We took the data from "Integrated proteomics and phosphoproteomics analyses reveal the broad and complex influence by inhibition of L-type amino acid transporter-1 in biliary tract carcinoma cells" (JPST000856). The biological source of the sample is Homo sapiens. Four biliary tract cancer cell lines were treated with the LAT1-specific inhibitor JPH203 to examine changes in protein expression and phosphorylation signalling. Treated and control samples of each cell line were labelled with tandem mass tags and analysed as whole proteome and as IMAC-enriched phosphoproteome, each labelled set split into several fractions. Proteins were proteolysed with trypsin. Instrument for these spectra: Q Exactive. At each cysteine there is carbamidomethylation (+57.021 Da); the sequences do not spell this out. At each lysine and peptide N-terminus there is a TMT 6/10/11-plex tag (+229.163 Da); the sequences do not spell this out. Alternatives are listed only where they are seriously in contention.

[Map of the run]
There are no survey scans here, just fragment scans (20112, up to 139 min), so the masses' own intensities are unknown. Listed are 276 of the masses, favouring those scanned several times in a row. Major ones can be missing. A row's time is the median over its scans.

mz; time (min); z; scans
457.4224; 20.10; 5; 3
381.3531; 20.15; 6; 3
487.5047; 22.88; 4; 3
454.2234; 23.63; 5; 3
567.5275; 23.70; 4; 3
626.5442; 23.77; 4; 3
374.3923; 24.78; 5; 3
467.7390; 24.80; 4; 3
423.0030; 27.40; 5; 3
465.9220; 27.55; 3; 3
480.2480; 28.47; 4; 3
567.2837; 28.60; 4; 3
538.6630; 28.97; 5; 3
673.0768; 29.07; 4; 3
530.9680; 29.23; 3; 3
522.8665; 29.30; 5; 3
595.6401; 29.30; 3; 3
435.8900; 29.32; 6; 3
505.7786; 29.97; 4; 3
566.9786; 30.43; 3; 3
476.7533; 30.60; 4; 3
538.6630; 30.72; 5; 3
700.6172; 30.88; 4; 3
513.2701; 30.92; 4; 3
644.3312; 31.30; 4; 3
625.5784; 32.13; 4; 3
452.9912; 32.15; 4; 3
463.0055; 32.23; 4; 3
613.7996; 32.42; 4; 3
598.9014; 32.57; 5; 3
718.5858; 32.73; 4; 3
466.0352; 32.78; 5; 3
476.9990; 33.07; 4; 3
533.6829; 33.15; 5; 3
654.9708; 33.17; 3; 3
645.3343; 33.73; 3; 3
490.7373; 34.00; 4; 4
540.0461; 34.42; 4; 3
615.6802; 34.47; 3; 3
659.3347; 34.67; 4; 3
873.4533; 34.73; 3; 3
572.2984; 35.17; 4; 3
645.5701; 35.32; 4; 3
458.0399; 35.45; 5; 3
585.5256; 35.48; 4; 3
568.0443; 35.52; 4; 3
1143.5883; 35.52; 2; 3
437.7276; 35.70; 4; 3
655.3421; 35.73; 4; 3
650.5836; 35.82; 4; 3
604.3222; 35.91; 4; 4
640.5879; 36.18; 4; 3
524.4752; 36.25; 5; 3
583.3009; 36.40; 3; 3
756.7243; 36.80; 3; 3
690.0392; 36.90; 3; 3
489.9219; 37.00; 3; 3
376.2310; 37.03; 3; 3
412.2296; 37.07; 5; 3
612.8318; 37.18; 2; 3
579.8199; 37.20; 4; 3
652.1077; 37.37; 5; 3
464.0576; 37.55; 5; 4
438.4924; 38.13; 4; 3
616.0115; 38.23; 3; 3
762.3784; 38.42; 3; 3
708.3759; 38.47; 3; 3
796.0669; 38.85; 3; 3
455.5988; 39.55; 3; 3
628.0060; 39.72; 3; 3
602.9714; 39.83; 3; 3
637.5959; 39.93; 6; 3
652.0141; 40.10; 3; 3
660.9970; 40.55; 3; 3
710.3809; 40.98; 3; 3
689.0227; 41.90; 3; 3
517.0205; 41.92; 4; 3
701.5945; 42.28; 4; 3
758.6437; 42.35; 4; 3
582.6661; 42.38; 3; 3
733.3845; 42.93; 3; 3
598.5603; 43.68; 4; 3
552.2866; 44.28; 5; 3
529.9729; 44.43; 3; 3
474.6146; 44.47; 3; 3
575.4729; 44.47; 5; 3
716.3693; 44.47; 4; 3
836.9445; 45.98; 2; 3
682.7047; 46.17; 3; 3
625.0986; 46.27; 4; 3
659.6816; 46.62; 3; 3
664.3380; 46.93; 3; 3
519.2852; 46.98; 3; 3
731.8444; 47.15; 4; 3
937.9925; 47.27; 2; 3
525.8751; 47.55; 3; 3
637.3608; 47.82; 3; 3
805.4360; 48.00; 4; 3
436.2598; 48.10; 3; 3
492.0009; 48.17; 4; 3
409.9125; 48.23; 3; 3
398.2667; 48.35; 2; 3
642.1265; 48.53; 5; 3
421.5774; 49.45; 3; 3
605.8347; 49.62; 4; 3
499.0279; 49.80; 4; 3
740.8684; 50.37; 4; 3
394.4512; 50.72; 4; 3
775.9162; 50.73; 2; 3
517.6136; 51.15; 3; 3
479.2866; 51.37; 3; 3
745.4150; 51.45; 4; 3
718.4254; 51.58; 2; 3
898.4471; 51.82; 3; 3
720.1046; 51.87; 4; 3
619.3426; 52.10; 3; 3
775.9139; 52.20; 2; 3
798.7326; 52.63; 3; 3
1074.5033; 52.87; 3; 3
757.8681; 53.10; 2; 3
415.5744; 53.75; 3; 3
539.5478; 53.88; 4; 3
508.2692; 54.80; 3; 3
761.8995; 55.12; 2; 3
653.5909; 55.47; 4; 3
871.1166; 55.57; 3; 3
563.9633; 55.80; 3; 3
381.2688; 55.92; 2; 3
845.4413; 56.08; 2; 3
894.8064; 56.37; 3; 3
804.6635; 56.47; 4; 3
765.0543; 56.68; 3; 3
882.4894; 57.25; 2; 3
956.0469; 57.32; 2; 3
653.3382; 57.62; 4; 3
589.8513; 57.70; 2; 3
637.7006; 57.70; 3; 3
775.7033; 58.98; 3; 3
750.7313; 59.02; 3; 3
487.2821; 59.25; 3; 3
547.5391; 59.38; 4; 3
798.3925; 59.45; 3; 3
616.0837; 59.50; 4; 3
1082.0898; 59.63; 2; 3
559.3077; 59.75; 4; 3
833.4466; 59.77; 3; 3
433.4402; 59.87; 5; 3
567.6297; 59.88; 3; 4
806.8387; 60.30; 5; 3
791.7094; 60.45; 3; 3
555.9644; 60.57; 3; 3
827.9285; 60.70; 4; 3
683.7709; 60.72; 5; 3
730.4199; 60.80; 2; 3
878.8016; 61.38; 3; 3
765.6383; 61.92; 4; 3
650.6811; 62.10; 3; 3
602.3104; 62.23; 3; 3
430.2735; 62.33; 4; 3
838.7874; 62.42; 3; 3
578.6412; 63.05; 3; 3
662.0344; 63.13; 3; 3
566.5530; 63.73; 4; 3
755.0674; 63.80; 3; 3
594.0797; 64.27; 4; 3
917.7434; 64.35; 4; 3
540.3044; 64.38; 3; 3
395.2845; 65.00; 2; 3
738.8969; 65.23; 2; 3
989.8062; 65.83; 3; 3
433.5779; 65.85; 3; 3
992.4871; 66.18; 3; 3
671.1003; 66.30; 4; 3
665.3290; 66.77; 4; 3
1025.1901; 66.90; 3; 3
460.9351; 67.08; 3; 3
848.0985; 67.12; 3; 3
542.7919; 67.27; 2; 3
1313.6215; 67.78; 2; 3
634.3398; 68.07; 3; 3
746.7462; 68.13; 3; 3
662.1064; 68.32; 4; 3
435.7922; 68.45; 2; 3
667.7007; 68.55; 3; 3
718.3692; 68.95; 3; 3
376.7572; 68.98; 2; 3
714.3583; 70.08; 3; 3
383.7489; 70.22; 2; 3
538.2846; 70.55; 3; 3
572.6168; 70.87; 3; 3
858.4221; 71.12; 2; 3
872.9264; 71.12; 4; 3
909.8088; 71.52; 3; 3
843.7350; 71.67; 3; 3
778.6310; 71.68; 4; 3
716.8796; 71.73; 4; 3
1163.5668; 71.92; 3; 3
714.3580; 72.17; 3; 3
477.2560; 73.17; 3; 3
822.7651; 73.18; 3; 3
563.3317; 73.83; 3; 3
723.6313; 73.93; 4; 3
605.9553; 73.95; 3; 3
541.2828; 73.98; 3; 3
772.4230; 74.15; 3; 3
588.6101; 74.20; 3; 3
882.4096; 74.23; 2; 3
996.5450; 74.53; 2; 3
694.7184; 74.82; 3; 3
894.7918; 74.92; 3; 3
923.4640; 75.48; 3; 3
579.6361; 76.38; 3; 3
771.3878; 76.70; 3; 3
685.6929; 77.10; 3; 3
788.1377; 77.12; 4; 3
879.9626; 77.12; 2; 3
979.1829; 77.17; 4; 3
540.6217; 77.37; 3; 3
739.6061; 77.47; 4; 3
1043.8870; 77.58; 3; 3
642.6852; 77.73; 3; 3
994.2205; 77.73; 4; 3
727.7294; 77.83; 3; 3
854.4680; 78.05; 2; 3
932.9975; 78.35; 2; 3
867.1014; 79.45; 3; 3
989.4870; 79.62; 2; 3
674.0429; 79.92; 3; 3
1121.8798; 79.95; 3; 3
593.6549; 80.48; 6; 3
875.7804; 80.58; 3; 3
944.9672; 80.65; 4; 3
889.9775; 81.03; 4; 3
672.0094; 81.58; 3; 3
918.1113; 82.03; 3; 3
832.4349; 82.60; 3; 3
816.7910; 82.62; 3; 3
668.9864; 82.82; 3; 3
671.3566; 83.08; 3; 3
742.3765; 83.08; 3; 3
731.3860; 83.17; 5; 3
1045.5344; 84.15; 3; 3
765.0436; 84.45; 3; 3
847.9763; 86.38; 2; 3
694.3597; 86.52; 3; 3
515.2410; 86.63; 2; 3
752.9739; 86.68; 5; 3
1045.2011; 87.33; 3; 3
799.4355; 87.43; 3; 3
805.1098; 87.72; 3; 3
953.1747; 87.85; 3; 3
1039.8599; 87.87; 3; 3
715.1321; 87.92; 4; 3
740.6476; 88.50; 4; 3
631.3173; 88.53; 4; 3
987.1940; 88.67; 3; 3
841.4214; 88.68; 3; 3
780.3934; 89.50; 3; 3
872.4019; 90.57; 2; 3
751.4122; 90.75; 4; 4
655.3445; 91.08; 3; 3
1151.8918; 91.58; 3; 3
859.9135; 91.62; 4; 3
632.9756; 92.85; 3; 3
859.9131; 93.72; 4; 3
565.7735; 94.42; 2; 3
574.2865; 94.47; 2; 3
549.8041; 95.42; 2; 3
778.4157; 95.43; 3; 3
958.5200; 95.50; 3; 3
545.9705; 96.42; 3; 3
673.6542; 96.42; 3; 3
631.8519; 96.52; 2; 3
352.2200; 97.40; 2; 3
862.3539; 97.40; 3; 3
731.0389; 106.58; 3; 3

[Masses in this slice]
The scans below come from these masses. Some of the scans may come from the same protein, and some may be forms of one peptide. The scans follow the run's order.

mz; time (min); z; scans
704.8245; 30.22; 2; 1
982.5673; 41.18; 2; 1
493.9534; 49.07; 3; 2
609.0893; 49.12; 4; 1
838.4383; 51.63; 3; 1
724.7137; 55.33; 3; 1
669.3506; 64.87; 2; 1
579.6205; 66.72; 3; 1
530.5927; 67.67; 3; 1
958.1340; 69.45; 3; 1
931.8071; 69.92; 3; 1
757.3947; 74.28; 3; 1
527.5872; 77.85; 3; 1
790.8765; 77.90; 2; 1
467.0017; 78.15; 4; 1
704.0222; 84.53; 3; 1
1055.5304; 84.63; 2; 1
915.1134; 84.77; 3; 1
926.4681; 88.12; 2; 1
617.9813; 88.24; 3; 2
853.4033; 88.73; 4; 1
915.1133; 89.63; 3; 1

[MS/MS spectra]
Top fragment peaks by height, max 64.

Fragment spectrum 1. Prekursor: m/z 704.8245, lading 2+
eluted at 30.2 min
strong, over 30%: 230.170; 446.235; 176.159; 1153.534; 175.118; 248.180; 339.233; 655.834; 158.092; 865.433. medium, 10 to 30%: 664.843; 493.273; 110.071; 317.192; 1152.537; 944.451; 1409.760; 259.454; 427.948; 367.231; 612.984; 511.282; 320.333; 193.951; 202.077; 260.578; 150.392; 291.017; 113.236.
Candidate: HGSVS[Phospho]ADEAAR, 65%; or HGS[Phospho]VSADEAAR, 30%
Labelled peaks under the best match:
| m/z | ion |
|---|---|
| 175.118 | y1+ |
| 317.192 | y3+ |
| 446.235 | y4+ |
| 367.231 | b1+ |
| 511.282 | b3+ |
| 158.092 | y1-NH3+ |
| 493.273 | b3-H2O+ |
| 865.433 | b7-H3PO4+ |
| 339.233 | a1+ |
| 655.834 | prec-H3PO4++ |
| 110.071 | imm. H |
| 230.170 | cleaved tag |

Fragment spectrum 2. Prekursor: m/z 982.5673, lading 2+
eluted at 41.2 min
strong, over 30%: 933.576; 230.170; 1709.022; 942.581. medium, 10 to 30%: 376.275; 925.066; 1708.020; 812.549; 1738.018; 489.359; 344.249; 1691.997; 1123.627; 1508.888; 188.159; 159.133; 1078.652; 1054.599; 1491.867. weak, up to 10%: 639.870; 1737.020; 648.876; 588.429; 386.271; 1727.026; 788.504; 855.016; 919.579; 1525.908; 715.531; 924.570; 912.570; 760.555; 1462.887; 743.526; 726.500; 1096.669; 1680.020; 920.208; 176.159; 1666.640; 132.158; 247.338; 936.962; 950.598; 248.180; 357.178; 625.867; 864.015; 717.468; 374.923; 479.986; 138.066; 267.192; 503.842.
Candidate: RKS[Phospho]HEAEVLK, 99%
Labelled peaks:
| m/z | ion |
|---|---|
| 376.275 | y1+ |
| 489.359 | y2+ |
| 588.429 | y3+ |
| 717.468 | y4+ |
| 788.504 | y5+ |
| 1054.599 | y7+ |
| 386.271 | b1+ |
| 743.526 | b2+ |
| 1123.627 | y8-H3PO4+ |
| 726.500 | b2-NH3+ |
| 812.549 | b3-H3PO4+ |
| 1078.652 | b5-H3PO4+ |
| 639.870 | b7-H3PO4++ |
| 715.531 | a2+ |
| 933.576 | prec-H3PO4++ |
| 230.170 | cleaved tag |

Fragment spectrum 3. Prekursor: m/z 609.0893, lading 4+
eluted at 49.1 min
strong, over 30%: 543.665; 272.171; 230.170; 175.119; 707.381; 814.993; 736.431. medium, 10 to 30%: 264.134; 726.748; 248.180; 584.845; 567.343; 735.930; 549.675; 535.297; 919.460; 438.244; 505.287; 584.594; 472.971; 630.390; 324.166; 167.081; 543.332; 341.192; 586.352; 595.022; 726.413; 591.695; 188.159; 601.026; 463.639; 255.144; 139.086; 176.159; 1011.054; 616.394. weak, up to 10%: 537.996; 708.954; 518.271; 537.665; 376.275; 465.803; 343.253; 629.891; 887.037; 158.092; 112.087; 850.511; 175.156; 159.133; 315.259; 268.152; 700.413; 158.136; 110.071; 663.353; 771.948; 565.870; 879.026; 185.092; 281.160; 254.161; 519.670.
Candidate: LKTEKEPDATPPS[Phospho]PR, 99%
Labelled peaks:
| m/z | ion |
|---|---|
| 175.119 | y1+ |
| 272.171 | y2+ |
| 343.253 | b1+ |
| 465.803 | b4++ |
| 708.954 | b6++ |
| 472.971 | b6+++ |
| 814.993 | b8++ |
| 543.665 | b8+++ |
| 850.511 | b9++ |
| 567.343 | b9+++ |
| 601.026 | b10+++ |
| 158.092 | y1-NH3+ |
| 254.161 | y2-H2O+ |
| 255.144 | y2-NH3+ |
| 341.192 | y3-H3PO4+ |
| 438.244 | y4-H3PO4+ |
| 535.297 | y5-H3PO4+ |
| 268.152 | y5-H3PO4++ |
| 707.381 | y7-H3PO4+ |
| 919.460 | y9-H3PO4+ |
| 315.259 | a1+ |
| 584.594 | prec-H3PO4++++ |
| 112.087 | imm. R-NH3 |
| 230.170 | cleaved tag |
| 584.845 | prec-H3PO4++++ iso1 |

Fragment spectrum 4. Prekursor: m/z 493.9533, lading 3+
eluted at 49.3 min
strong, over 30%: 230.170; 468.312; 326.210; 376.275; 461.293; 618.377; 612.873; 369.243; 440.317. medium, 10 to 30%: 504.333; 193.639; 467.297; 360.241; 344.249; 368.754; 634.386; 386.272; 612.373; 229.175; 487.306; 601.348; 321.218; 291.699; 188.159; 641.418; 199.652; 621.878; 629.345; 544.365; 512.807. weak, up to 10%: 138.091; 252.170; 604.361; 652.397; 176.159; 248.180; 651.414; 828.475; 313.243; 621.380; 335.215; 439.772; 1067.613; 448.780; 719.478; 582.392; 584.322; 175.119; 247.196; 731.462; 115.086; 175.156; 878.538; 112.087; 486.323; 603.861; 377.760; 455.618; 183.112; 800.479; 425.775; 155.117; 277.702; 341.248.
Candidate: RVPS[Phospho]INQK, 99%
Labelled peaks:
| m/z | ion |
|---|---|
| 376.275 | y1+ |
| 504.333 | y2+ |
| 618.377 | y3+ |
| 731.462 | y4+ |
| 386.272 | b1+ |
| 193.639 | b1++ |
| 582.392 | b3+ |
| 291.699 | b3++ |
| 486.323 | y2-H2O+ |
| 487.306 | y2-NH3+ |
| 601.348 | y3-NH3+ |
| 800.479 | y5-H3PO4+ |
| 468.312 | b2-NH3+ |
| 651.414 | b4-H3PO4+ |
| 326.210 | b4-H3PO4++ |
| 878.538 | b6-H3PO4+ |
| 439.772 | b6-H3PO4++ |
| 461.293 | prec-H3PO4+++ |
| 112.087 | imm. R-NH3 |
| 230.170 | cleaved tag |

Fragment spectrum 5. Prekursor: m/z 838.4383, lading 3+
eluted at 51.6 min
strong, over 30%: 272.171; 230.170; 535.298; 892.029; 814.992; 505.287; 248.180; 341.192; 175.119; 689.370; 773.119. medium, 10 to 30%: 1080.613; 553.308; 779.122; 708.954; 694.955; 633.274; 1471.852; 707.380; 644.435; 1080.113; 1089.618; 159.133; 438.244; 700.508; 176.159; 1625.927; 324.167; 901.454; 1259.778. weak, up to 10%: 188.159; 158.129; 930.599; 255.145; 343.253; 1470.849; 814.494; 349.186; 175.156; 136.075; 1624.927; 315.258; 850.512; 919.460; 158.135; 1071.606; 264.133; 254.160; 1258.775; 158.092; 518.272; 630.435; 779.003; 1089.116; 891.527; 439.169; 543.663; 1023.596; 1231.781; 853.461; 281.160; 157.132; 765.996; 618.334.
Relative to scan 3, the neutral mass is about 79.96 Da heavier. Shared peaks include scan 3's b1+, b6++, b8++, b9++, y1+ and y2+.
Candidate: LKTEKEPDAT[Phospho]PPS[Phospho]PR, 99%
Labelled peaks:
| m/z | ion |
|---|---|
| 175.119 | y1+ |
| 272.171 | y2+ |
| 439.169 | y3+ |
| 633.274 | y5+ |
| 343.253 | b1+ |
| 700.508 | b2+ |
| 930.599 | b4+ |
| 644.435 | b5++ |
| 708.954 | b6++ |
| 814.992 | b8++ |
| 850.512 | b9++ |
| 158.092 | y1-NH3+ |
| 254.160 | y2-H2O+ |
| 255.145 | y2-NH3+ |
| 341.192 | y3-H3PO4+ |
| 438.244 | y4-H3PO4+ |
| 535.298 | y5-H3PO4+ |
| 892.029 | b10-H3PO4++ |
| 315.258 | a1+ |
| 230.170 | cleaved tag |

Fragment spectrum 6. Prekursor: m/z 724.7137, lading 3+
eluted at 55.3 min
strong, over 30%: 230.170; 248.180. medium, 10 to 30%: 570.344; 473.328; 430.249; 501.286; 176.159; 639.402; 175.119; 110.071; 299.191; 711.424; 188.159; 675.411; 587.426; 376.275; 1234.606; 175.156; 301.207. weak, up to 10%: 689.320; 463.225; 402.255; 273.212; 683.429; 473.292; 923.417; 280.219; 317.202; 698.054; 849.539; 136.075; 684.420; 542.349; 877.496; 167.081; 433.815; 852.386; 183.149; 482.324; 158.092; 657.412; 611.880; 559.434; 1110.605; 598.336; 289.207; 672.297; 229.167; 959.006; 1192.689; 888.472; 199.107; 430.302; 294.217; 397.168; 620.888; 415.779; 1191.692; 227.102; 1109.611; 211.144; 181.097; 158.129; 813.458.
Candidate: S[Phospho]PSKPTLAYPESNSR, 80%; or something else, 20%
Labelled peaks:
| m/z | ion |
|---|---|
| 175.119 | y1+ |
| 463.225 | y4+ |
| 689.320 | y6+ |
| 852.386 | y7+ |
| 923.417 | y8+ |
| 1234.606 | y11+ |
| 888.472 | y14++ |
| 397.168 | b1+ |
| 158.092 | y1-NH3+ |
| 672.297 | y6-NH3+ |
| 611.880 | b8-H3PO4++ |
| 136.075 | imm. Y |
| 230.170 | cleaved tag |

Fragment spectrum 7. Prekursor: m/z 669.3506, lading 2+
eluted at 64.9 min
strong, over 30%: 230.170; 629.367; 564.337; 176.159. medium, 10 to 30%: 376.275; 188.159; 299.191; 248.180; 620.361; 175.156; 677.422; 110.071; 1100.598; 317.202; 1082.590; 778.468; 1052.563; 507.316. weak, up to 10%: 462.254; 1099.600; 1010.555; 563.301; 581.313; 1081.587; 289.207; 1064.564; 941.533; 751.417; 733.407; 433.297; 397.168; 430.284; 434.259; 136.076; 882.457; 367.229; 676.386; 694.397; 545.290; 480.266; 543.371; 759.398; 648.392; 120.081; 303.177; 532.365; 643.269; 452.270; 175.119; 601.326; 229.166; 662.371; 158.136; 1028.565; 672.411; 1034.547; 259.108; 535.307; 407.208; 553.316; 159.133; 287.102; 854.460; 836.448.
Candidate: S[Phospho]YTMIGK, 50%; or S[Phospho]YTIMGK, 45%
Labelled peaks under the best match:
| m/z | ion |
|---|---|
| 376.275 | y1+ |
| 433.297 | y2+ |
| 677.422 | y4+ |
| 778.468 | y5+ |
| 941.533 | y6+ |
| 397.168 | b1+ |
| 462.254 | b2-H3PO4+ |
| 563.301 | b3-H3PO4+ |
| 643.269 | b3-H2O+ |
| 620.361 | prec-H3PO4++ |
| 136.076 | imm. Y |
| 230.170 | cleaved tag |

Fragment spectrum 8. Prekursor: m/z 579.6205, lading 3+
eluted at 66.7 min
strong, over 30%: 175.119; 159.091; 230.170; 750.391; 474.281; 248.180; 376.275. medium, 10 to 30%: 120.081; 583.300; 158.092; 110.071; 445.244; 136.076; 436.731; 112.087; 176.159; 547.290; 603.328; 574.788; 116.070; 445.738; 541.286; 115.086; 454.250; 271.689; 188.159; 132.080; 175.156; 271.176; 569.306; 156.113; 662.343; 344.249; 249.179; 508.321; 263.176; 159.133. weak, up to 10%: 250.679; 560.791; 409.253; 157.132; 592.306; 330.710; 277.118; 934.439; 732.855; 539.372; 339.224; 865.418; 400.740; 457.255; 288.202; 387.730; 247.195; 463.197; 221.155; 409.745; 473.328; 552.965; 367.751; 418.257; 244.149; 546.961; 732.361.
Candidate: RRYS[Phospho]DFEWLR, 99%
Labelled peaks:
| m/z | ion |
|---|---|
| 175.119 | y1+ |
| 288.202 | y2+ |
| 474.281 | y3+ |
| 603.328 | y4+ |
| 750.391 | y5+ |
| 865.418 | y6+ |
| 271.689 | b2++ |
| 158.092 | y1-NH3+ |
| 271.176 | y2-NH3+ |
| 457.255 | y3-NH3+ |
| 934.439 | y7-H3PO4+ |
| 263.176 | b2-NH3++ |
| 387.730 | b4-H3PO4++ |
| 445.244 | b5-H3PO4++ |
| 583.300 | b7-H3PO4++ |
| 546.961 | prec-H3PO4+++ |
| 277.118 | int. FE |
| 463.197 | int. FEW |
| 112.087 | imm. R-NH3 |
| 120.081 | imm. F |
| 136.076 | imm. Y |
| 159.091 | imm. W |
| 230.170 | cleaved tag |

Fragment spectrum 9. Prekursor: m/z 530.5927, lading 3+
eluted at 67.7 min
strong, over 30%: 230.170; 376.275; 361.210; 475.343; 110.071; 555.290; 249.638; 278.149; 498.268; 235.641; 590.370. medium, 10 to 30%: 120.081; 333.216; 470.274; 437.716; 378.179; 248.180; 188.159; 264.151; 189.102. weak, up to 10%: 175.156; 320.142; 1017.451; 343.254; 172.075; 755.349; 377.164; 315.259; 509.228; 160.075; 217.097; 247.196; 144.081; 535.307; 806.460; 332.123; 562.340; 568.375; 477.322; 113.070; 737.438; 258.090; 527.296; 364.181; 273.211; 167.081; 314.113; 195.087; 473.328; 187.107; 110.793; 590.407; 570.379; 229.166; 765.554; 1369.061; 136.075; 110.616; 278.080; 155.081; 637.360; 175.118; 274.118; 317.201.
Candidate: MHGMS[Phospho]FDVK, 99%
Labelled peaks:
| m/z | ion |
|---|---|
| 376.275 | y1+ |
| 475.343 | y2+ |
| 590.370 | y3+ |
| 737.438 | y4+ |
| 361.210 | b1+ |
| 498.268 | b2+ |
| 249.638 | b2++ |
| 555.290 | b3+ |
| 278.149 | b3++ |
| 806.460 | y5-H3PO4+ |
| 755.349 | b5-H3PO4+ |
| 378.179 | b5-H3PO4++ |
| 1017.451 | b7-H3PO4+ |
| 509.228 | b7-H3PO4++ |
| 333.216 | a1+ |
| 470.274 | a2+ |
| 527.296 | a3+ |
| 195.087 | int. HG |
| 110.071 | imm. H |
| 120.081 | imm. F |
| 230.170 | cleaved tag |

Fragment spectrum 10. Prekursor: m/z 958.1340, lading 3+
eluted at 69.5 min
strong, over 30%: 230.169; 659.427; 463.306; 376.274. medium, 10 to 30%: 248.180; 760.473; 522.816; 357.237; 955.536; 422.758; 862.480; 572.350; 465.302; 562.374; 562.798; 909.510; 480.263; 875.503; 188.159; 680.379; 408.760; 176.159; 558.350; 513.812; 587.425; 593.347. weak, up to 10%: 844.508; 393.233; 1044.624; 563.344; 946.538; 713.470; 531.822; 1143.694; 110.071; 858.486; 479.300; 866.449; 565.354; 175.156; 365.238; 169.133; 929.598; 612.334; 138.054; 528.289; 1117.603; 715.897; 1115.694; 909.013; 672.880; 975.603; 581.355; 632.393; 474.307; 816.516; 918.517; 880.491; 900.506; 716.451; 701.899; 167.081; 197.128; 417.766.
Candidate: KGS[Phospho]MISVMS[Phospho]SEGNADTPVSK, 55%; or KGS[Phospho]MISVMSS[Phospho]EGNADTPVSK, 40%
Labelled peaks under the best match:
| m/z | ion |
|---|---|
| 376.274 | y1+ |
| 463.306 | y2+ |
| 562.374 | y3+ |
| 659.427 | y4+ |
| 760.473 | y5+ |
| 875.503 | y6+ |
| 946.538 | y7+ |
| 1117.603 | y9+ |
| 587.425 | b1+ |
| 528.289 | b5++ |
| 713.470 | b3-H3PO4+ |
| 357.237 | b3-H3PO4++ |
| 844.508 | b4-H3PO4+ |
| 422.758 | b4-H3PO4++ |
| 479.300 | b5-H3PO4++ |
| 1044.624 | b6-H3PO4+ |
| 522.816 | b6-H3PO4++ |
| 562.798 | b6-H2O++ |
| 1143.694 | b7-H3PO4+ |
| 572.350 | b7-H3PO4++ |
| 612.334 | b7-H2O++ |
| 169.133 | int. PV-CO |
| 197.128 | int. PV |
| 230.169 | cleaved tag |

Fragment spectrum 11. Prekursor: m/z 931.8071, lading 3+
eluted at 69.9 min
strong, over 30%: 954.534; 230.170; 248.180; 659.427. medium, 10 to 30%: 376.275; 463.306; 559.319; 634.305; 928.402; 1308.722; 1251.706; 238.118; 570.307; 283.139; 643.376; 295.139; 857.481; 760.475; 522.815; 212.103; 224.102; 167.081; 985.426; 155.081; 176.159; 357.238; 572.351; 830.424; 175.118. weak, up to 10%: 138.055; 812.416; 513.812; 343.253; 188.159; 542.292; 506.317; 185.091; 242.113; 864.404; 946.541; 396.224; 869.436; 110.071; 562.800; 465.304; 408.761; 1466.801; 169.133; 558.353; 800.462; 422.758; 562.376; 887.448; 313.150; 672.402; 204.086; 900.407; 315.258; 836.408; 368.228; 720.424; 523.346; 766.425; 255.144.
Candidate: KGS[Phospho]MISVMSSEGNADTPVSK at M+1, 90%
Labelled peaks:
| m/z | ion |
|---|---|
| 376.275 | y1+ |
| 463.306 | y2+ |
| 562.376 | y3+ |
| 659.427 | y4+ |
| 760.475 | y5+ |
| 946.541 | y7+ |
| 869.436 | y15++ |
| 357.238 | b3-H3PO4++ |
| 422.758 | b4-H3PO4++ |
| 522.815 | b6-H3PO4++ |
| 562.800 | b6-H2O++ |
| 572.351 | b7-H3PO4++ |
| 230.170 | cleaved tag |

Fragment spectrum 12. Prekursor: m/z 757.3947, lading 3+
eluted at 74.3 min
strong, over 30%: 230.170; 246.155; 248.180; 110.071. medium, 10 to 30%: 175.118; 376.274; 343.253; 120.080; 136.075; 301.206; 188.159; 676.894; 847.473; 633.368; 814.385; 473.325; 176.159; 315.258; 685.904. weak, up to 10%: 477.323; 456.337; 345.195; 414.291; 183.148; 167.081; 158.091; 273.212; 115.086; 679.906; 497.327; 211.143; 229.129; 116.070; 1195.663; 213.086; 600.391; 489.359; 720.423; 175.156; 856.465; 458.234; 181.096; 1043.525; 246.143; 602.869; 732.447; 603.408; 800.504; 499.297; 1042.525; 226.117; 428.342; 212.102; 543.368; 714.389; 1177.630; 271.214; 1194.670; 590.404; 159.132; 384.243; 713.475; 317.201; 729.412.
Candidate: LIFEDKAT[Phospho]PCVPN[Deamidated]AR, 90%
Labelled peaks:
| m/z | ion |
|---|---|
| 175.118 | y1+ |
| 246.155 | y2+ |
| 181.096 | y3++ |
| 458.234 | y4+ |
| 814.385 | y7+ |
| 343.253 | b1+ |
| 456.337 | b2+ |
| 603.408 | b3+ |
| 732.447 | b4+ |
| 847.473 | b5+ |
| 602.869 | b6++ |
| 158.091 | y1-NH3+ |
| 229.129 | y2-NH3+ |
| 679.906 | b8-H3PO4++ |
| 315.258 | a1+ |
| 428.342 | a2+ |
| 120.080 | imm. F |
| 230.170 | cleaved tag |

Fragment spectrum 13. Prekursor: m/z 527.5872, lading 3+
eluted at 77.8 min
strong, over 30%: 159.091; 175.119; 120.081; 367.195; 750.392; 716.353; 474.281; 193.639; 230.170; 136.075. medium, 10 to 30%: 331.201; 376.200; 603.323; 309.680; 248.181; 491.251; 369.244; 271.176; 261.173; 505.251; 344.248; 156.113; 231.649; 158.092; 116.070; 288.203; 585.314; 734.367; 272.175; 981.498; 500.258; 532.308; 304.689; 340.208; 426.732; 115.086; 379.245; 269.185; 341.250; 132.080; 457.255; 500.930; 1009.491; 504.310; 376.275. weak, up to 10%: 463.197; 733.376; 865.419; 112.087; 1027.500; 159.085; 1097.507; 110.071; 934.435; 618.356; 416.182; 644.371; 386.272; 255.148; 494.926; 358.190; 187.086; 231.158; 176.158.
Against scan 8, this peptide measures about 156.10 Da lighter. Recurring here: that scan's y1+, y2+, y3+, y4+, y5+ and y6+. Moved by the same mass, divided by the ion's charge: that scan's b2++ to 193.639 (b1++ here).
Candidate: RYS[Phospho]DFEWLR, 99%
Labelled peaks:
| m/z | ion |
|---|---|
| 175.119 | y1+ |
| 288.203 | y2+ |
| 474.281 | y3+ |
| 603.323 | y4+ |
| 750.392 | y5+ |
| 865.419 | y6+ |
| 386.272 | b1+ |
| 193.639 | b1++ |
| 416.182 | b4++ |
| 158.092 | y1-NH3+ |
| 271.176 | y2-NH3+ |
| 457.255 | y3-NH3+ |
| 585.314 | y4-H2O+ |
| 934.435 | y7-H3PO4+ |
| 1097.507 | y8-H3PO4+ |
| 532.308 | b2-NH3+ |
| 618.356 | b3-H3PO4+ |
| 309.680 | b3-H3PO4++ |
| 733.376 | b4-H3PO4+ |
| 367.195 | b4-H3PO4++ |
| 1009.491 | b6-H3PO4+ |
| 505.251 | b6-H3PO4++ |
| 494.926 | prec-H3PO4+++ |
| 463.197 | int. FEW |
| 112.087 | imm. R-NH3 |
| 120.081 | imm. F |
| 136.075 | imm. Y |
| 159.091 | imm. W |
| 230.170 | cleaved tag |

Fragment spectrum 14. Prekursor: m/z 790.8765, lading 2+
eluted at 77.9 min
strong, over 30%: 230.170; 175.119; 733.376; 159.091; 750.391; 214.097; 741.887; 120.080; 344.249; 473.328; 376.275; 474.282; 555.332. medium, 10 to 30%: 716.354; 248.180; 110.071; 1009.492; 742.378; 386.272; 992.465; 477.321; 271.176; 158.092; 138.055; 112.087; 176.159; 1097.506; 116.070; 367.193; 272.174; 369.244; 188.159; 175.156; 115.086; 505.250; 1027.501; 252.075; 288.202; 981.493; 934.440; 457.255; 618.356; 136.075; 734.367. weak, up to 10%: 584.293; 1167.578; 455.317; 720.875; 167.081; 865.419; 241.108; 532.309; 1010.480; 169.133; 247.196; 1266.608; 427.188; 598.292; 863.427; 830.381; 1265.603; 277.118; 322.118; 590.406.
The same neutral mass as scan 13, at another charge and at about the same time. Recurring here: that scan's b1+, y1+, y2+, y3+, y5+ and y6+.
Candidate: RYS[Phospho]DFEWLR, 99%
Labelled peaks:
| m/z | ion |
|---|---|
| 175.119 | y1+ |
| 288.202 | y2+ |
| 474.282 | y3+ |
| 750.391 | y5+ |
| 865.419 | y6+ |
| 386.272 | b1+ |
| 158.092 | y1-NH3+ |
| 271.176 | y2-NH3+ |
| 457.255 | y3-NH3+ |
| 934.440 | y7-H3PO4+ |
| 1097.506 | y8-H3PO4+ |
| 532.309 | b2-NH3+ |
| 618.356 | b3-H3PO4+ |
| 733.376 | b4-H3PO4+ |
| 367.193 | b4-H3PO4++ |
| 1009.492 | b6-H3PO4+ |
| 505.250 | b6-H3PO4++ |
| 598.292 | b7-H3PO4++ |
| 741.887 | prec-H3PO4++ |
| 277.118 | int. FE |
| 112.087 | imm. R-NH3 |
| 120.080 | imm. F |
| 136.075 | imm. Y |
| 159.091 | imm. W |
| 230.170 | cleaved tag |

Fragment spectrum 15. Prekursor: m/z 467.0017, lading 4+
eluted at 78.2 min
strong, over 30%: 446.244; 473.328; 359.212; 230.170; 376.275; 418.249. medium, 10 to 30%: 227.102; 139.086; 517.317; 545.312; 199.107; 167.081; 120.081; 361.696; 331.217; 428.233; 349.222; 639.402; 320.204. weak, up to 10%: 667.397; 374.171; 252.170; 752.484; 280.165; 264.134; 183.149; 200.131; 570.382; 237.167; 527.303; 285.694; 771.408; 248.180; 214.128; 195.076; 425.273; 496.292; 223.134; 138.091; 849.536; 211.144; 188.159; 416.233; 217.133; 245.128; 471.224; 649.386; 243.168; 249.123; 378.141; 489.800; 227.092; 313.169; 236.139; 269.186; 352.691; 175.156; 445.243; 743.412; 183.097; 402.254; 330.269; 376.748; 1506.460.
Candidate: ESVPEFPLS[Phospho]PPK, 99%
Labelled peaks:
| m/z | ion |
|---|---|
| 376.275 | y1+ |
| 473.328 | y2+ |
| 237.167 | y2++ |
| 570.382 | y3+ |
| 285.694 | y3++ |
| 359.212 | b1+ |
| 446.244 | b2+ |
| 545.312 | b3+ |
| 771.408 | b5+ |
| 639.402 | y4-H3PO4+ |
| 320.204 | y4-H3PO4++ |
| 752.484 | y5-H3PO4+ |
| 376.748 | y5-H3PO4++ |
| 849.536 | y6-H3PO4+ |
| 425.273 | y6-H3PO4++ |
| 428.233 | b2-H2O+ |
| 527.303 | b3-H2O+ |
| 331.217 | a1+ |
| 418.249 | a2+ |
| 517.317 | a3+ |
| 743.412 | a5+ |
| 183.149 | int. PL-CO |
| 199.107 | int. PE-CO |
| 211.144 | int. PL |
| 217.133 | int. FP-CO |
| 227.102 | int. PE |
| 245.128 | int. FP |
| 374.171 | int. PEF |
| 378.141 | int. PLS[Phospho] |
| 471.224 | int. PEFP |
| 120.081 | imm. F |
| 230.170 | cleaved tag |

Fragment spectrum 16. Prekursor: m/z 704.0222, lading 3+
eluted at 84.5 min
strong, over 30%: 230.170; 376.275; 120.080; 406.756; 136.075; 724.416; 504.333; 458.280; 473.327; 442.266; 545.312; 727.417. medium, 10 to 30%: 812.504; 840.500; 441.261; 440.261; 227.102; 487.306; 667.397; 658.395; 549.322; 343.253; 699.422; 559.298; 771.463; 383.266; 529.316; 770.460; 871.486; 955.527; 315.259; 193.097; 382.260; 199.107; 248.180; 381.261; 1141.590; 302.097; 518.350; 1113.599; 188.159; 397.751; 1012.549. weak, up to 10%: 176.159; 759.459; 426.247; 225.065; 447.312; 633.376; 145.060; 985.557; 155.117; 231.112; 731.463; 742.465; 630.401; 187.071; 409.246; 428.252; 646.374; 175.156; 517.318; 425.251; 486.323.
Candidate: IDSLS[Phospho]LN[Deamidated]GEFGYQK, 90%
Labelled peaks:
| m/z | ion |
|---|---|
| 376.275 | y1+ |
| 504.333 | y2+ |
| 667.397 | y3+ |
| 724.416 | y4+ |
| 871.486 | y5+ |
| 343.253 | b1+ |
| 458.280 | b2+ |
| 545.312 | b3+ |
| 658.395 | b4+ |
| 486.323 | y2-H2O+ |
| 487.306 | y2-NH3+ |
| 727.417 | b5-H3PO4+ |
| 840.500 | b6-H3PO4+ |
| 955.527 | b7-H3PO4+ |
| 1012.549 | b8-H3PO4+ |
| 1141.590 | b9-H3PO4+ |
| 315.259 | a1+ |
| 517.318 | a3+ |
| 630.401 | a4+ |
| 187.071 | int. GE |
| 302.097 | int. N[Deamidated]GE |
| 120.080 | imm. F |
| 136.075 | imm. Y |
| 230.170 | cleaved tag |

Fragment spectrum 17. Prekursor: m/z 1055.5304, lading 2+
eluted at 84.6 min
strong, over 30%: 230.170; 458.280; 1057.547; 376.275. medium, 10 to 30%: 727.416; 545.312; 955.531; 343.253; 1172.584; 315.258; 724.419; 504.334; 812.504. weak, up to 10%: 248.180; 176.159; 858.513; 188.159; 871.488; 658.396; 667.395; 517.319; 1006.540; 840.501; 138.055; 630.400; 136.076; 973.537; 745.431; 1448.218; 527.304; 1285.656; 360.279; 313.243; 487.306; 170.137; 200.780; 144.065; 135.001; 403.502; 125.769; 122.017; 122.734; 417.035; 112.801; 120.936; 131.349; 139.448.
The same neutral mass as scan 16, at another charge and at about the same time. Recurring here: that scan's b2+, b3+, b4+, y1+, y2+, y3+, y4+ and y5+.
Candidate: IDSLS[Phospho]LN[Deamidated]GEFGYQK, 90%
Labelled peaks:
| m/z | ion |
|---|---|
| 376.275 | y1+ |
| 504.334 | y2+ |
| 667.395 | y3+ |
| 724.419 | y4+ |
| 871.488 | y5+ |
| 1057.547 | y7+ |
| 1172.584 | y8+ |
| 1285.656 | y9+ |
| 343.253 | b1+ |
| 458.280 | b2+ |
| 545.312 | b3+ |
| 658.396 | b4+ |
| 487.306 | y2-NH3+ |
| 527.304 | b3-H2O+ |
| 727.416 | b5-H3PO4+ |
| 840.501 | b6-H3PO4+ |
| 955.531 | b7-H3PO4+ |
| 315.258 | a1+ |
| 517.319 | a3+ |
| 630.400 | a4+ |
| 1006.540 | prec-H3PO4++ |
| 136.076 | imm. Y |
| 230.170 | cleaved tag |

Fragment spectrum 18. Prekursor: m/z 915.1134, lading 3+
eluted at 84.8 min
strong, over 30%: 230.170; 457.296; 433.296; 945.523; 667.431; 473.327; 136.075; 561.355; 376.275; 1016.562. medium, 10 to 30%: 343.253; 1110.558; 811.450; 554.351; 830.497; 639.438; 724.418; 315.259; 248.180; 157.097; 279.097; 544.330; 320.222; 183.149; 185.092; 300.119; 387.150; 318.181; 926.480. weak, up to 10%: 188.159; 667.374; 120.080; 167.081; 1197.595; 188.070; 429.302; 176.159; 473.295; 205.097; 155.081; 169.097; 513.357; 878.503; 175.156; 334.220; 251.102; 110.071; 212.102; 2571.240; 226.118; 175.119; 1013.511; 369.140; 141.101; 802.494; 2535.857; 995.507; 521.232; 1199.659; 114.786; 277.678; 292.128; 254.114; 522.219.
Candidate: INPIYDALS[Phospho]YSSPSDSYQGK, 50%; or INPIYDALSYS[Phospho]SPSDSYQGK, 30%; or INPIYDALSY[Phospho]SSPSDSYQGK, 10%; or INPIYDALSYSS[Phospho]PSDSYQGK, 10%
Labelled peaks under the best match:
| m/z | ion |
|---|---|
| 376.275 | y1+ |
| 433.296 | y2+ |
| 561.355 | y3+ |
| 724.418 | y4+ |
| 811.450 | y5+ |
| 926.480 | y6+ |
| 1013.511 | y7+ |
| 1110.558 | y8+ |
| 1197.595 | y9+ |
| 343.253 | b1+ |
| 457.296 | b2+ |
| 554.351 | b3+ |
| 667.431 | b4+ |
| 830.497 | b5+ |
| 945.523 | b6+ |
| 1016.562 | b7+ |
| 544.330 | y3-NH3+ |
| 995.507 | y7-H2O+ |
| 315.259 | a1+ |
| 429.302 | a2+ |
| 639.438 | a4+ |
| 157.097 | int. SP-CO |
| 167.081 | int. SP-H2O |
| 185.092 | int. SP |
| 212.102 | int. NP |
| 251.102 | int. YS |
| 279.097 | int. YD |
| 292.128 | int. YQ |
| 300.119 | int. PSD |
| 387.150 | int. SPSD |
| 136.075 | imm. Y |
| 230.170 | cleaved tag |

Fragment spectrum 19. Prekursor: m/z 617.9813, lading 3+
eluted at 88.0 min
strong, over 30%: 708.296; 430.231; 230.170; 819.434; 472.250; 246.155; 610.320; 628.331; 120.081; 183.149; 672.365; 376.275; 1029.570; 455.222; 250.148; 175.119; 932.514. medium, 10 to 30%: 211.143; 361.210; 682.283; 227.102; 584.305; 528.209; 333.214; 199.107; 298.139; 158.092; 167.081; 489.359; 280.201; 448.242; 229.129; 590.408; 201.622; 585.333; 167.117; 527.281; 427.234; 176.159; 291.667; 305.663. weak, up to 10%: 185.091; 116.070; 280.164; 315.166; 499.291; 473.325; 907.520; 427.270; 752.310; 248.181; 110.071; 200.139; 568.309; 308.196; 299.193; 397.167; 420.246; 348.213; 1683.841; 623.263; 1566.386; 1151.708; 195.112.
Candidate: MS[Phospho]PTPPLFSLPEAR, 90%; or MSPT[Phospho]PPLFSLPEAR, 5%
Labelled peaks under the best match:
| m/z | ion |
|---|---|
| 175.119 | y1+ |
| 246.155 | y2+ |
| 472.250 | y4+ |
| 585.333 | y5+ |
| 672.365 | y6+ |
| 819.434 | y7+ |
| 932.514 | y8+ |
| 1029.570 | y9+ |
| 361.210 | b1+ |
| 528.209 | b2+ |
| 158.092 | y1-NH3+ |
| 229.129 | y2-NH3+ |
| 455.222 | y4-NH3+ |
| 568.309 | y5-NH3+ |
| 430.231 | b2-H3PO4+ |
| 527.281 | b3-H3PO4+ |
| 628.331 | b4-H3PO4+ |
| 708.296 | b4-H2O+ |
| 333.214 | a1+ |
| 167.117 | int. PP-CO |
| 183.149 | int. PL-CO |
| 195.112 | int. PP |
| 199.107 | int. PT |
| 211.143 | int. PL |
| 227.102 | int. PE |
| 298.139 | int. PEA |
| 308.196 | int. PPL |
| 120.081 | imm. F |
| 230.170 | cleaved tag |

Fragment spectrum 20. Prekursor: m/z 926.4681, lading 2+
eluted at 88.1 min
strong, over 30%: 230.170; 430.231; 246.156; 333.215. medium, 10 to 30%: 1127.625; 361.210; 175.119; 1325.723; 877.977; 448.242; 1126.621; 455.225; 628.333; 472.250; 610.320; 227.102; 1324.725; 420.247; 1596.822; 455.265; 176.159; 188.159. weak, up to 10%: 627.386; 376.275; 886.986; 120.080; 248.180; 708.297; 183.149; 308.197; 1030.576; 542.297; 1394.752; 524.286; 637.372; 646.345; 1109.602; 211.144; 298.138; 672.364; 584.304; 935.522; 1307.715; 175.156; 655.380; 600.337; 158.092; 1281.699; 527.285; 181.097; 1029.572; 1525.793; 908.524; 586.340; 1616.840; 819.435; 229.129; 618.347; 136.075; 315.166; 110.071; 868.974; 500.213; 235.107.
The same neutral mass as scan 19, in a different charge state and at about the same time. Shared peaks include that scan's b1+, y1+, y2+, y4+, y6+, y7+ and y9+.
Candidate: MS[Phospho]PTPPLFSLPEAR, 98%
Labelled peaks:
| m/z | ion |
|---|---|
| 175.119 | y1+ |
| 246.156 | y2+ |
| 472.250 | y4+ |
| 672.364 | y6+ |
| 819.435 | y7+ |
| 1029.572 | y9+ |
| 1126.621 | y10+ |
| 1324.725 | y12+ |
| 361.210 | b1+ |
| 158.092 | y1-NH3+ |
| 229.129 | y2-NH3+ |
| 455.225 | y4-NH3+ |
| 1109.602 | y10-NH3+ |
| 430.231 | b2-H3PO4+ |
| 527.285 | b3-H3PO4+ |
| 628.333 | b4-H3PO4+ |
| 708.297 | b4-H2O+ |
| 935.522 | b7-H3PO4+ |
| 333.215 | a1+ |
| 500.213 | a2+ |
| 183.149 | int. PL-CO |
| 211.144 | int. PL |
| 227.102 | int. PE |
| 235.107 | int. FS |
| 298.138 | int. PEA |
| 308.197 | int. PPL |
| 455.265 | int. PPLF |
| 542.297 | int. PPLFS |
| 655.380 | int. PPLFSL |
| 120.080 | imm. F |
| 230.170 | cleaved tag |

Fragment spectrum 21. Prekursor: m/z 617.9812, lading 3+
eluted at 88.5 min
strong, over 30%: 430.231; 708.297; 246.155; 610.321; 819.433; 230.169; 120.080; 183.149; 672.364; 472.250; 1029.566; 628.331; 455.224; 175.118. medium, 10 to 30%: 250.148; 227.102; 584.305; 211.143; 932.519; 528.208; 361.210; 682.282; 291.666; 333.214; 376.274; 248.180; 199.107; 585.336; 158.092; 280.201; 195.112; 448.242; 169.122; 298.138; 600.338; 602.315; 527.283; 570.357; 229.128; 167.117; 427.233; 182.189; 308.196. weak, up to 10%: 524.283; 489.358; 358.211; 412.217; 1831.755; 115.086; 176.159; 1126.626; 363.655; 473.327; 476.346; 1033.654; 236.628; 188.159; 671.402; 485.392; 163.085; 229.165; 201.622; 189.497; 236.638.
The same neutral mass as scan 20, at another charge and at about the same time. Recurring here: scan 20's b1+, y1+, y2+, y4+, y6+, y7+, y9+ and y10+.
Candidate: MS[Phospho]PTPPLFSLPEAR, 98%
Labelled peaks:
| m/z | ion |
|---|---|
| 175.118 | y1+ |
| 246.155 | y2+ |
| 472.250 | y4+ |
| 236.628 | y4++ |
| 585.336 | y5+ |
| 672.364 | y6+ |
| 819.433 | y7+ |
| 932.519 | y8+ |
| 1029.566 | y9+ |
| 1126.626 | y10+ |
| 361.210 | b1+ |
| 528.208 | b2+ |
| 158.092 | y1-NH3+ |
| 229.128 | y2-NH3+ |
| 455.224 | y4-NH3+ |
| 430.231 | b2-H3PO4+ |
| 527.283 | b3-H3PO4+ |
| 628.331 | b4-H3PO4+ |
| 708.297 | b4-H2O+ |
| 333.214 | a1+ |
| 167.117 | int. PP-CO |
| 183.149 | int. PL-CO |
| 195.112 | int. PP |
| 199.107 | int. PT |
| 211.143 | int. PL |
| 227.102 | int. PE |
| 298.138 | int. PEA |
| 308.196 | int. PPL |
| 358.211 | int. PLF |
| 120.080 | imm. F |
| 230.169 | cleaved tag |

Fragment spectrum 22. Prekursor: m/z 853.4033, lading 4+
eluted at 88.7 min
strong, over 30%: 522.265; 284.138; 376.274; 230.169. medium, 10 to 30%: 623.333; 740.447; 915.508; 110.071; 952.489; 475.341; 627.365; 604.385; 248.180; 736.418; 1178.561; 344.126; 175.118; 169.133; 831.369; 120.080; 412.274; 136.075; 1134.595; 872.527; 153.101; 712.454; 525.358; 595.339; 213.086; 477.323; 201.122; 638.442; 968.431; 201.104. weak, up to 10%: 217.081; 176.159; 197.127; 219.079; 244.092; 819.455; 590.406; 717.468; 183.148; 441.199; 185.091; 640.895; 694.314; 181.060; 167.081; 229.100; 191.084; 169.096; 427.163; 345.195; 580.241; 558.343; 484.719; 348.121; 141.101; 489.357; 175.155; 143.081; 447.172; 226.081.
Candidate: S[Phospho]LLLTDISMENVPMDTYPIHHGDPSYR, 90%
Labelled peaks:
| m/z | ion |
|---|---|
| 175.118 | y1+ |
| 522.265 | y4+ |
| 694.314 | y6+ |
| 831.369 | y7+ |
| 968.431 | y8+ |
| 484.719 | y8++ |
| 1178.561 | y10+ |
| 623.333 | b3+ |
| 736.418 | b4+ |
| 952.489 | b6+ |
| 412.274 | b2-H3PO4+ |
| 525.358 | b3-H3PO4+ |
| 638.442 | b4-H3PO4+ |
| 819.455 | b5-H2O+ |
| 1134.595 | b8-H2O+ |
| 595.339 | a3+ |
| 344.126 | int. PMD |
| 348.121 | int. SME |
| 447.172 | int. HHGD |
| 110.071 | imm. H |
| 136.075 | imm. Y |
| 230.169 | cleaved tag |

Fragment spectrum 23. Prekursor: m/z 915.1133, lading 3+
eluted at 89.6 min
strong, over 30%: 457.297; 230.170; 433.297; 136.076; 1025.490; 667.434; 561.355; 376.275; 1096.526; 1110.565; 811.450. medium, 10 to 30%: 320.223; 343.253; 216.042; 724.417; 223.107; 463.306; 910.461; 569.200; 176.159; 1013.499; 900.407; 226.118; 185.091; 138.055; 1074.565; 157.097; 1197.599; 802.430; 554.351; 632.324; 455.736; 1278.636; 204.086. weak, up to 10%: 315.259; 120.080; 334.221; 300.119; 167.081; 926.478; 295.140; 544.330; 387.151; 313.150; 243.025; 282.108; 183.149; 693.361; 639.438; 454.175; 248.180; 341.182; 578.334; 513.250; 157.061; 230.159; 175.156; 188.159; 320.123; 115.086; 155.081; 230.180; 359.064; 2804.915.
Candidate: INPIY[Phospho]DALSYSSPSDSYQGK, 99%
Labelled peaks:
| m/z | ion |
|---|---|
| 376.275 | y1+ |
| 433.297 | y2+ |
| 561.355 | y3+ |
| 724.417 | y4+ |
| 811.450 | y5+ |
| 926.478 | y6+ |
| 1013.499 | y7+ |
| 1110.565 | y8+ |
| 1197.599 | y9+ |
| 343.253 | b1+ |
| 457.297 | b2+ |
| 554.351 | b3+ |
| 667.434 | b4+ |
| 910.461 | b5+ |
| 1025.490 | b6+ |
| 1096.526 | b7+ |
| 544.330 | y3-NH3+ |
| 1278.636 | b9-H2O+ |
| 315.259 | a1+ |
| 639.438 | a4+ |
| 157.097 | int. SP-CO |
| 167.081 | int. SP-H2O |
| 185.091 | int. SP |
| 282.108 | int. PSD-H2O |
| 300.119 | int. PSD |
| 359.064 | int. Y[Phospho]D |
| 387.151 | int. SPSD |
| 454.175 | int. PIY[Phospho] |
| 569.200 | int. PIY[Phospho]D |
| 136.076 | imm. Y |
| 216.042 | imm. Y(ph) |
| 230.170 | cleaved tag |

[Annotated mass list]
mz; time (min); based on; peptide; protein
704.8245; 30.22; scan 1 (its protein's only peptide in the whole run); HGSVS[Phospho]ADEAAR (site uncertain); CLN6 (rests on one peptide)
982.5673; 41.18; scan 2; RKS[Phospho]HEAEVLK; STMN1
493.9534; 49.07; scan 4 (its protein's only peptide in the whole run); RVPS[Phospho]INQK; RPGR (rests on one peptide)
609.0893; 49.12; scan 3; LKTEKEPDATPPS[Phospho]PR; ERCC5
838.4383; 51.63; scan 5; LKTEKEPDAT[Phospho]PPS[Phospho]PR; ERCC5
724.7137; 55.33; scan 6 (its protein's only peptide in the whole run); S[Phospho]PSKPTLAYPESNSR (uncertain); CEP57, if the peptide is right (rests on one peptide)
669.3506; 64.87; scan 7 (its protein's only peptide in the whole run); S[Phospho]YTMIGK (uncertain); KIF26A (or a close relative), if the peptide is right (rests on one peptide)
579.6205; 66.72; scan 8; RRYS[Phospho]DFEWLR; SNX3
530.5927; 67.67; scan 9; MHGMS[Phospho]FDVK; ERCC5
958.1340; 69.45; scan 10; KGS[Phospho]MISVMS[Phospho]SEGNADTPVSK (site uncertain); NF1
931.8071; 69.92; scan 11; KGS[Phospho]MISVMSSEGNADTPVSK at M+1; NF1
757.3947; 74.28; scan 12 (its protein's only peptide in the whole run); LIFEDKAT[Phospho]PCVPN[Deamidated]AR; CEP57 (rests on one peptide)
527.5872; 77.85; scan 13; RYS[Phospho]DFEWLR; SNX3
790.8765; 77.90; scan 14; RYS[Phospho]DFEWLR; SNX3
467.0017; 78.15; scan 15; ESVPEFPLS[Phospho]PPK; STMN1
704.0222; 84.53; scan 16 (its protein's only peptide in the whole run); IDSLS[Phospho]LN[Deamidated]GEFGYQK; SNX29 (rests on one peptide)
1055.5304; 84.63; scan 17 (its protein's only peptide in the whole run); IDSLS[Phospho]LN[Deamidated]GEFGYQK; SNX29 (rests on one peptide)
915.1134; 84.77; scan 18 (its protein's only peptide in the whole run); INPIYDALS[Phospho]YSSPSDSYQGK (site uncertain); NECTIN2 (rests on one peptide)
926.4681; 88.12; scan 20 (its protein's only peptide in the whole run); MS[Phospho]PTPPLFSLPEAR; THOC1 (rests on one peptide)
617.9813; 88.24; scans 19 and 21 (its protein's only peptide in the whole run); MS[Phospho]PTPPLFSLPEAR; THOC1 (rests on one peptide)
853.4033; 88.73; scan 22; S[Phospho]LLLTDISMENVPMDTYPIHHGDPSYR; NF1
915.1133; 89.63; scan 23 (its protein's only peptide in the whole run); INPIY[Phospho]DALSYSSPSDSYQGK; NECTIN2 (rests on one peptide)

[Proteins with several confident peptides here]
- Scans 2 and 15: 2 peptides of Stathmin (STMN1, P16949). These scans cover residues 30-41 and 61-70 of its 149 residues.
- Scans 3, 5 and 9: 2 peptides of DNA excision repair protein ERCC-5 (ERCC5, P28715). These scans cover residues 314-322 and 329-343 of its 1186 residues.
- Scans 8, 13 and 14: 2 peptides of Sorting nexin-3 (SNX3, O60493). These scans cover residues 69-78 of its 162 residues.
- Scans 10, 11 and 22: 2 peptides of Neurofibromin (NF1, P21359). These scans cover residues 874-893 and 2460-2486 of its 2839 residues.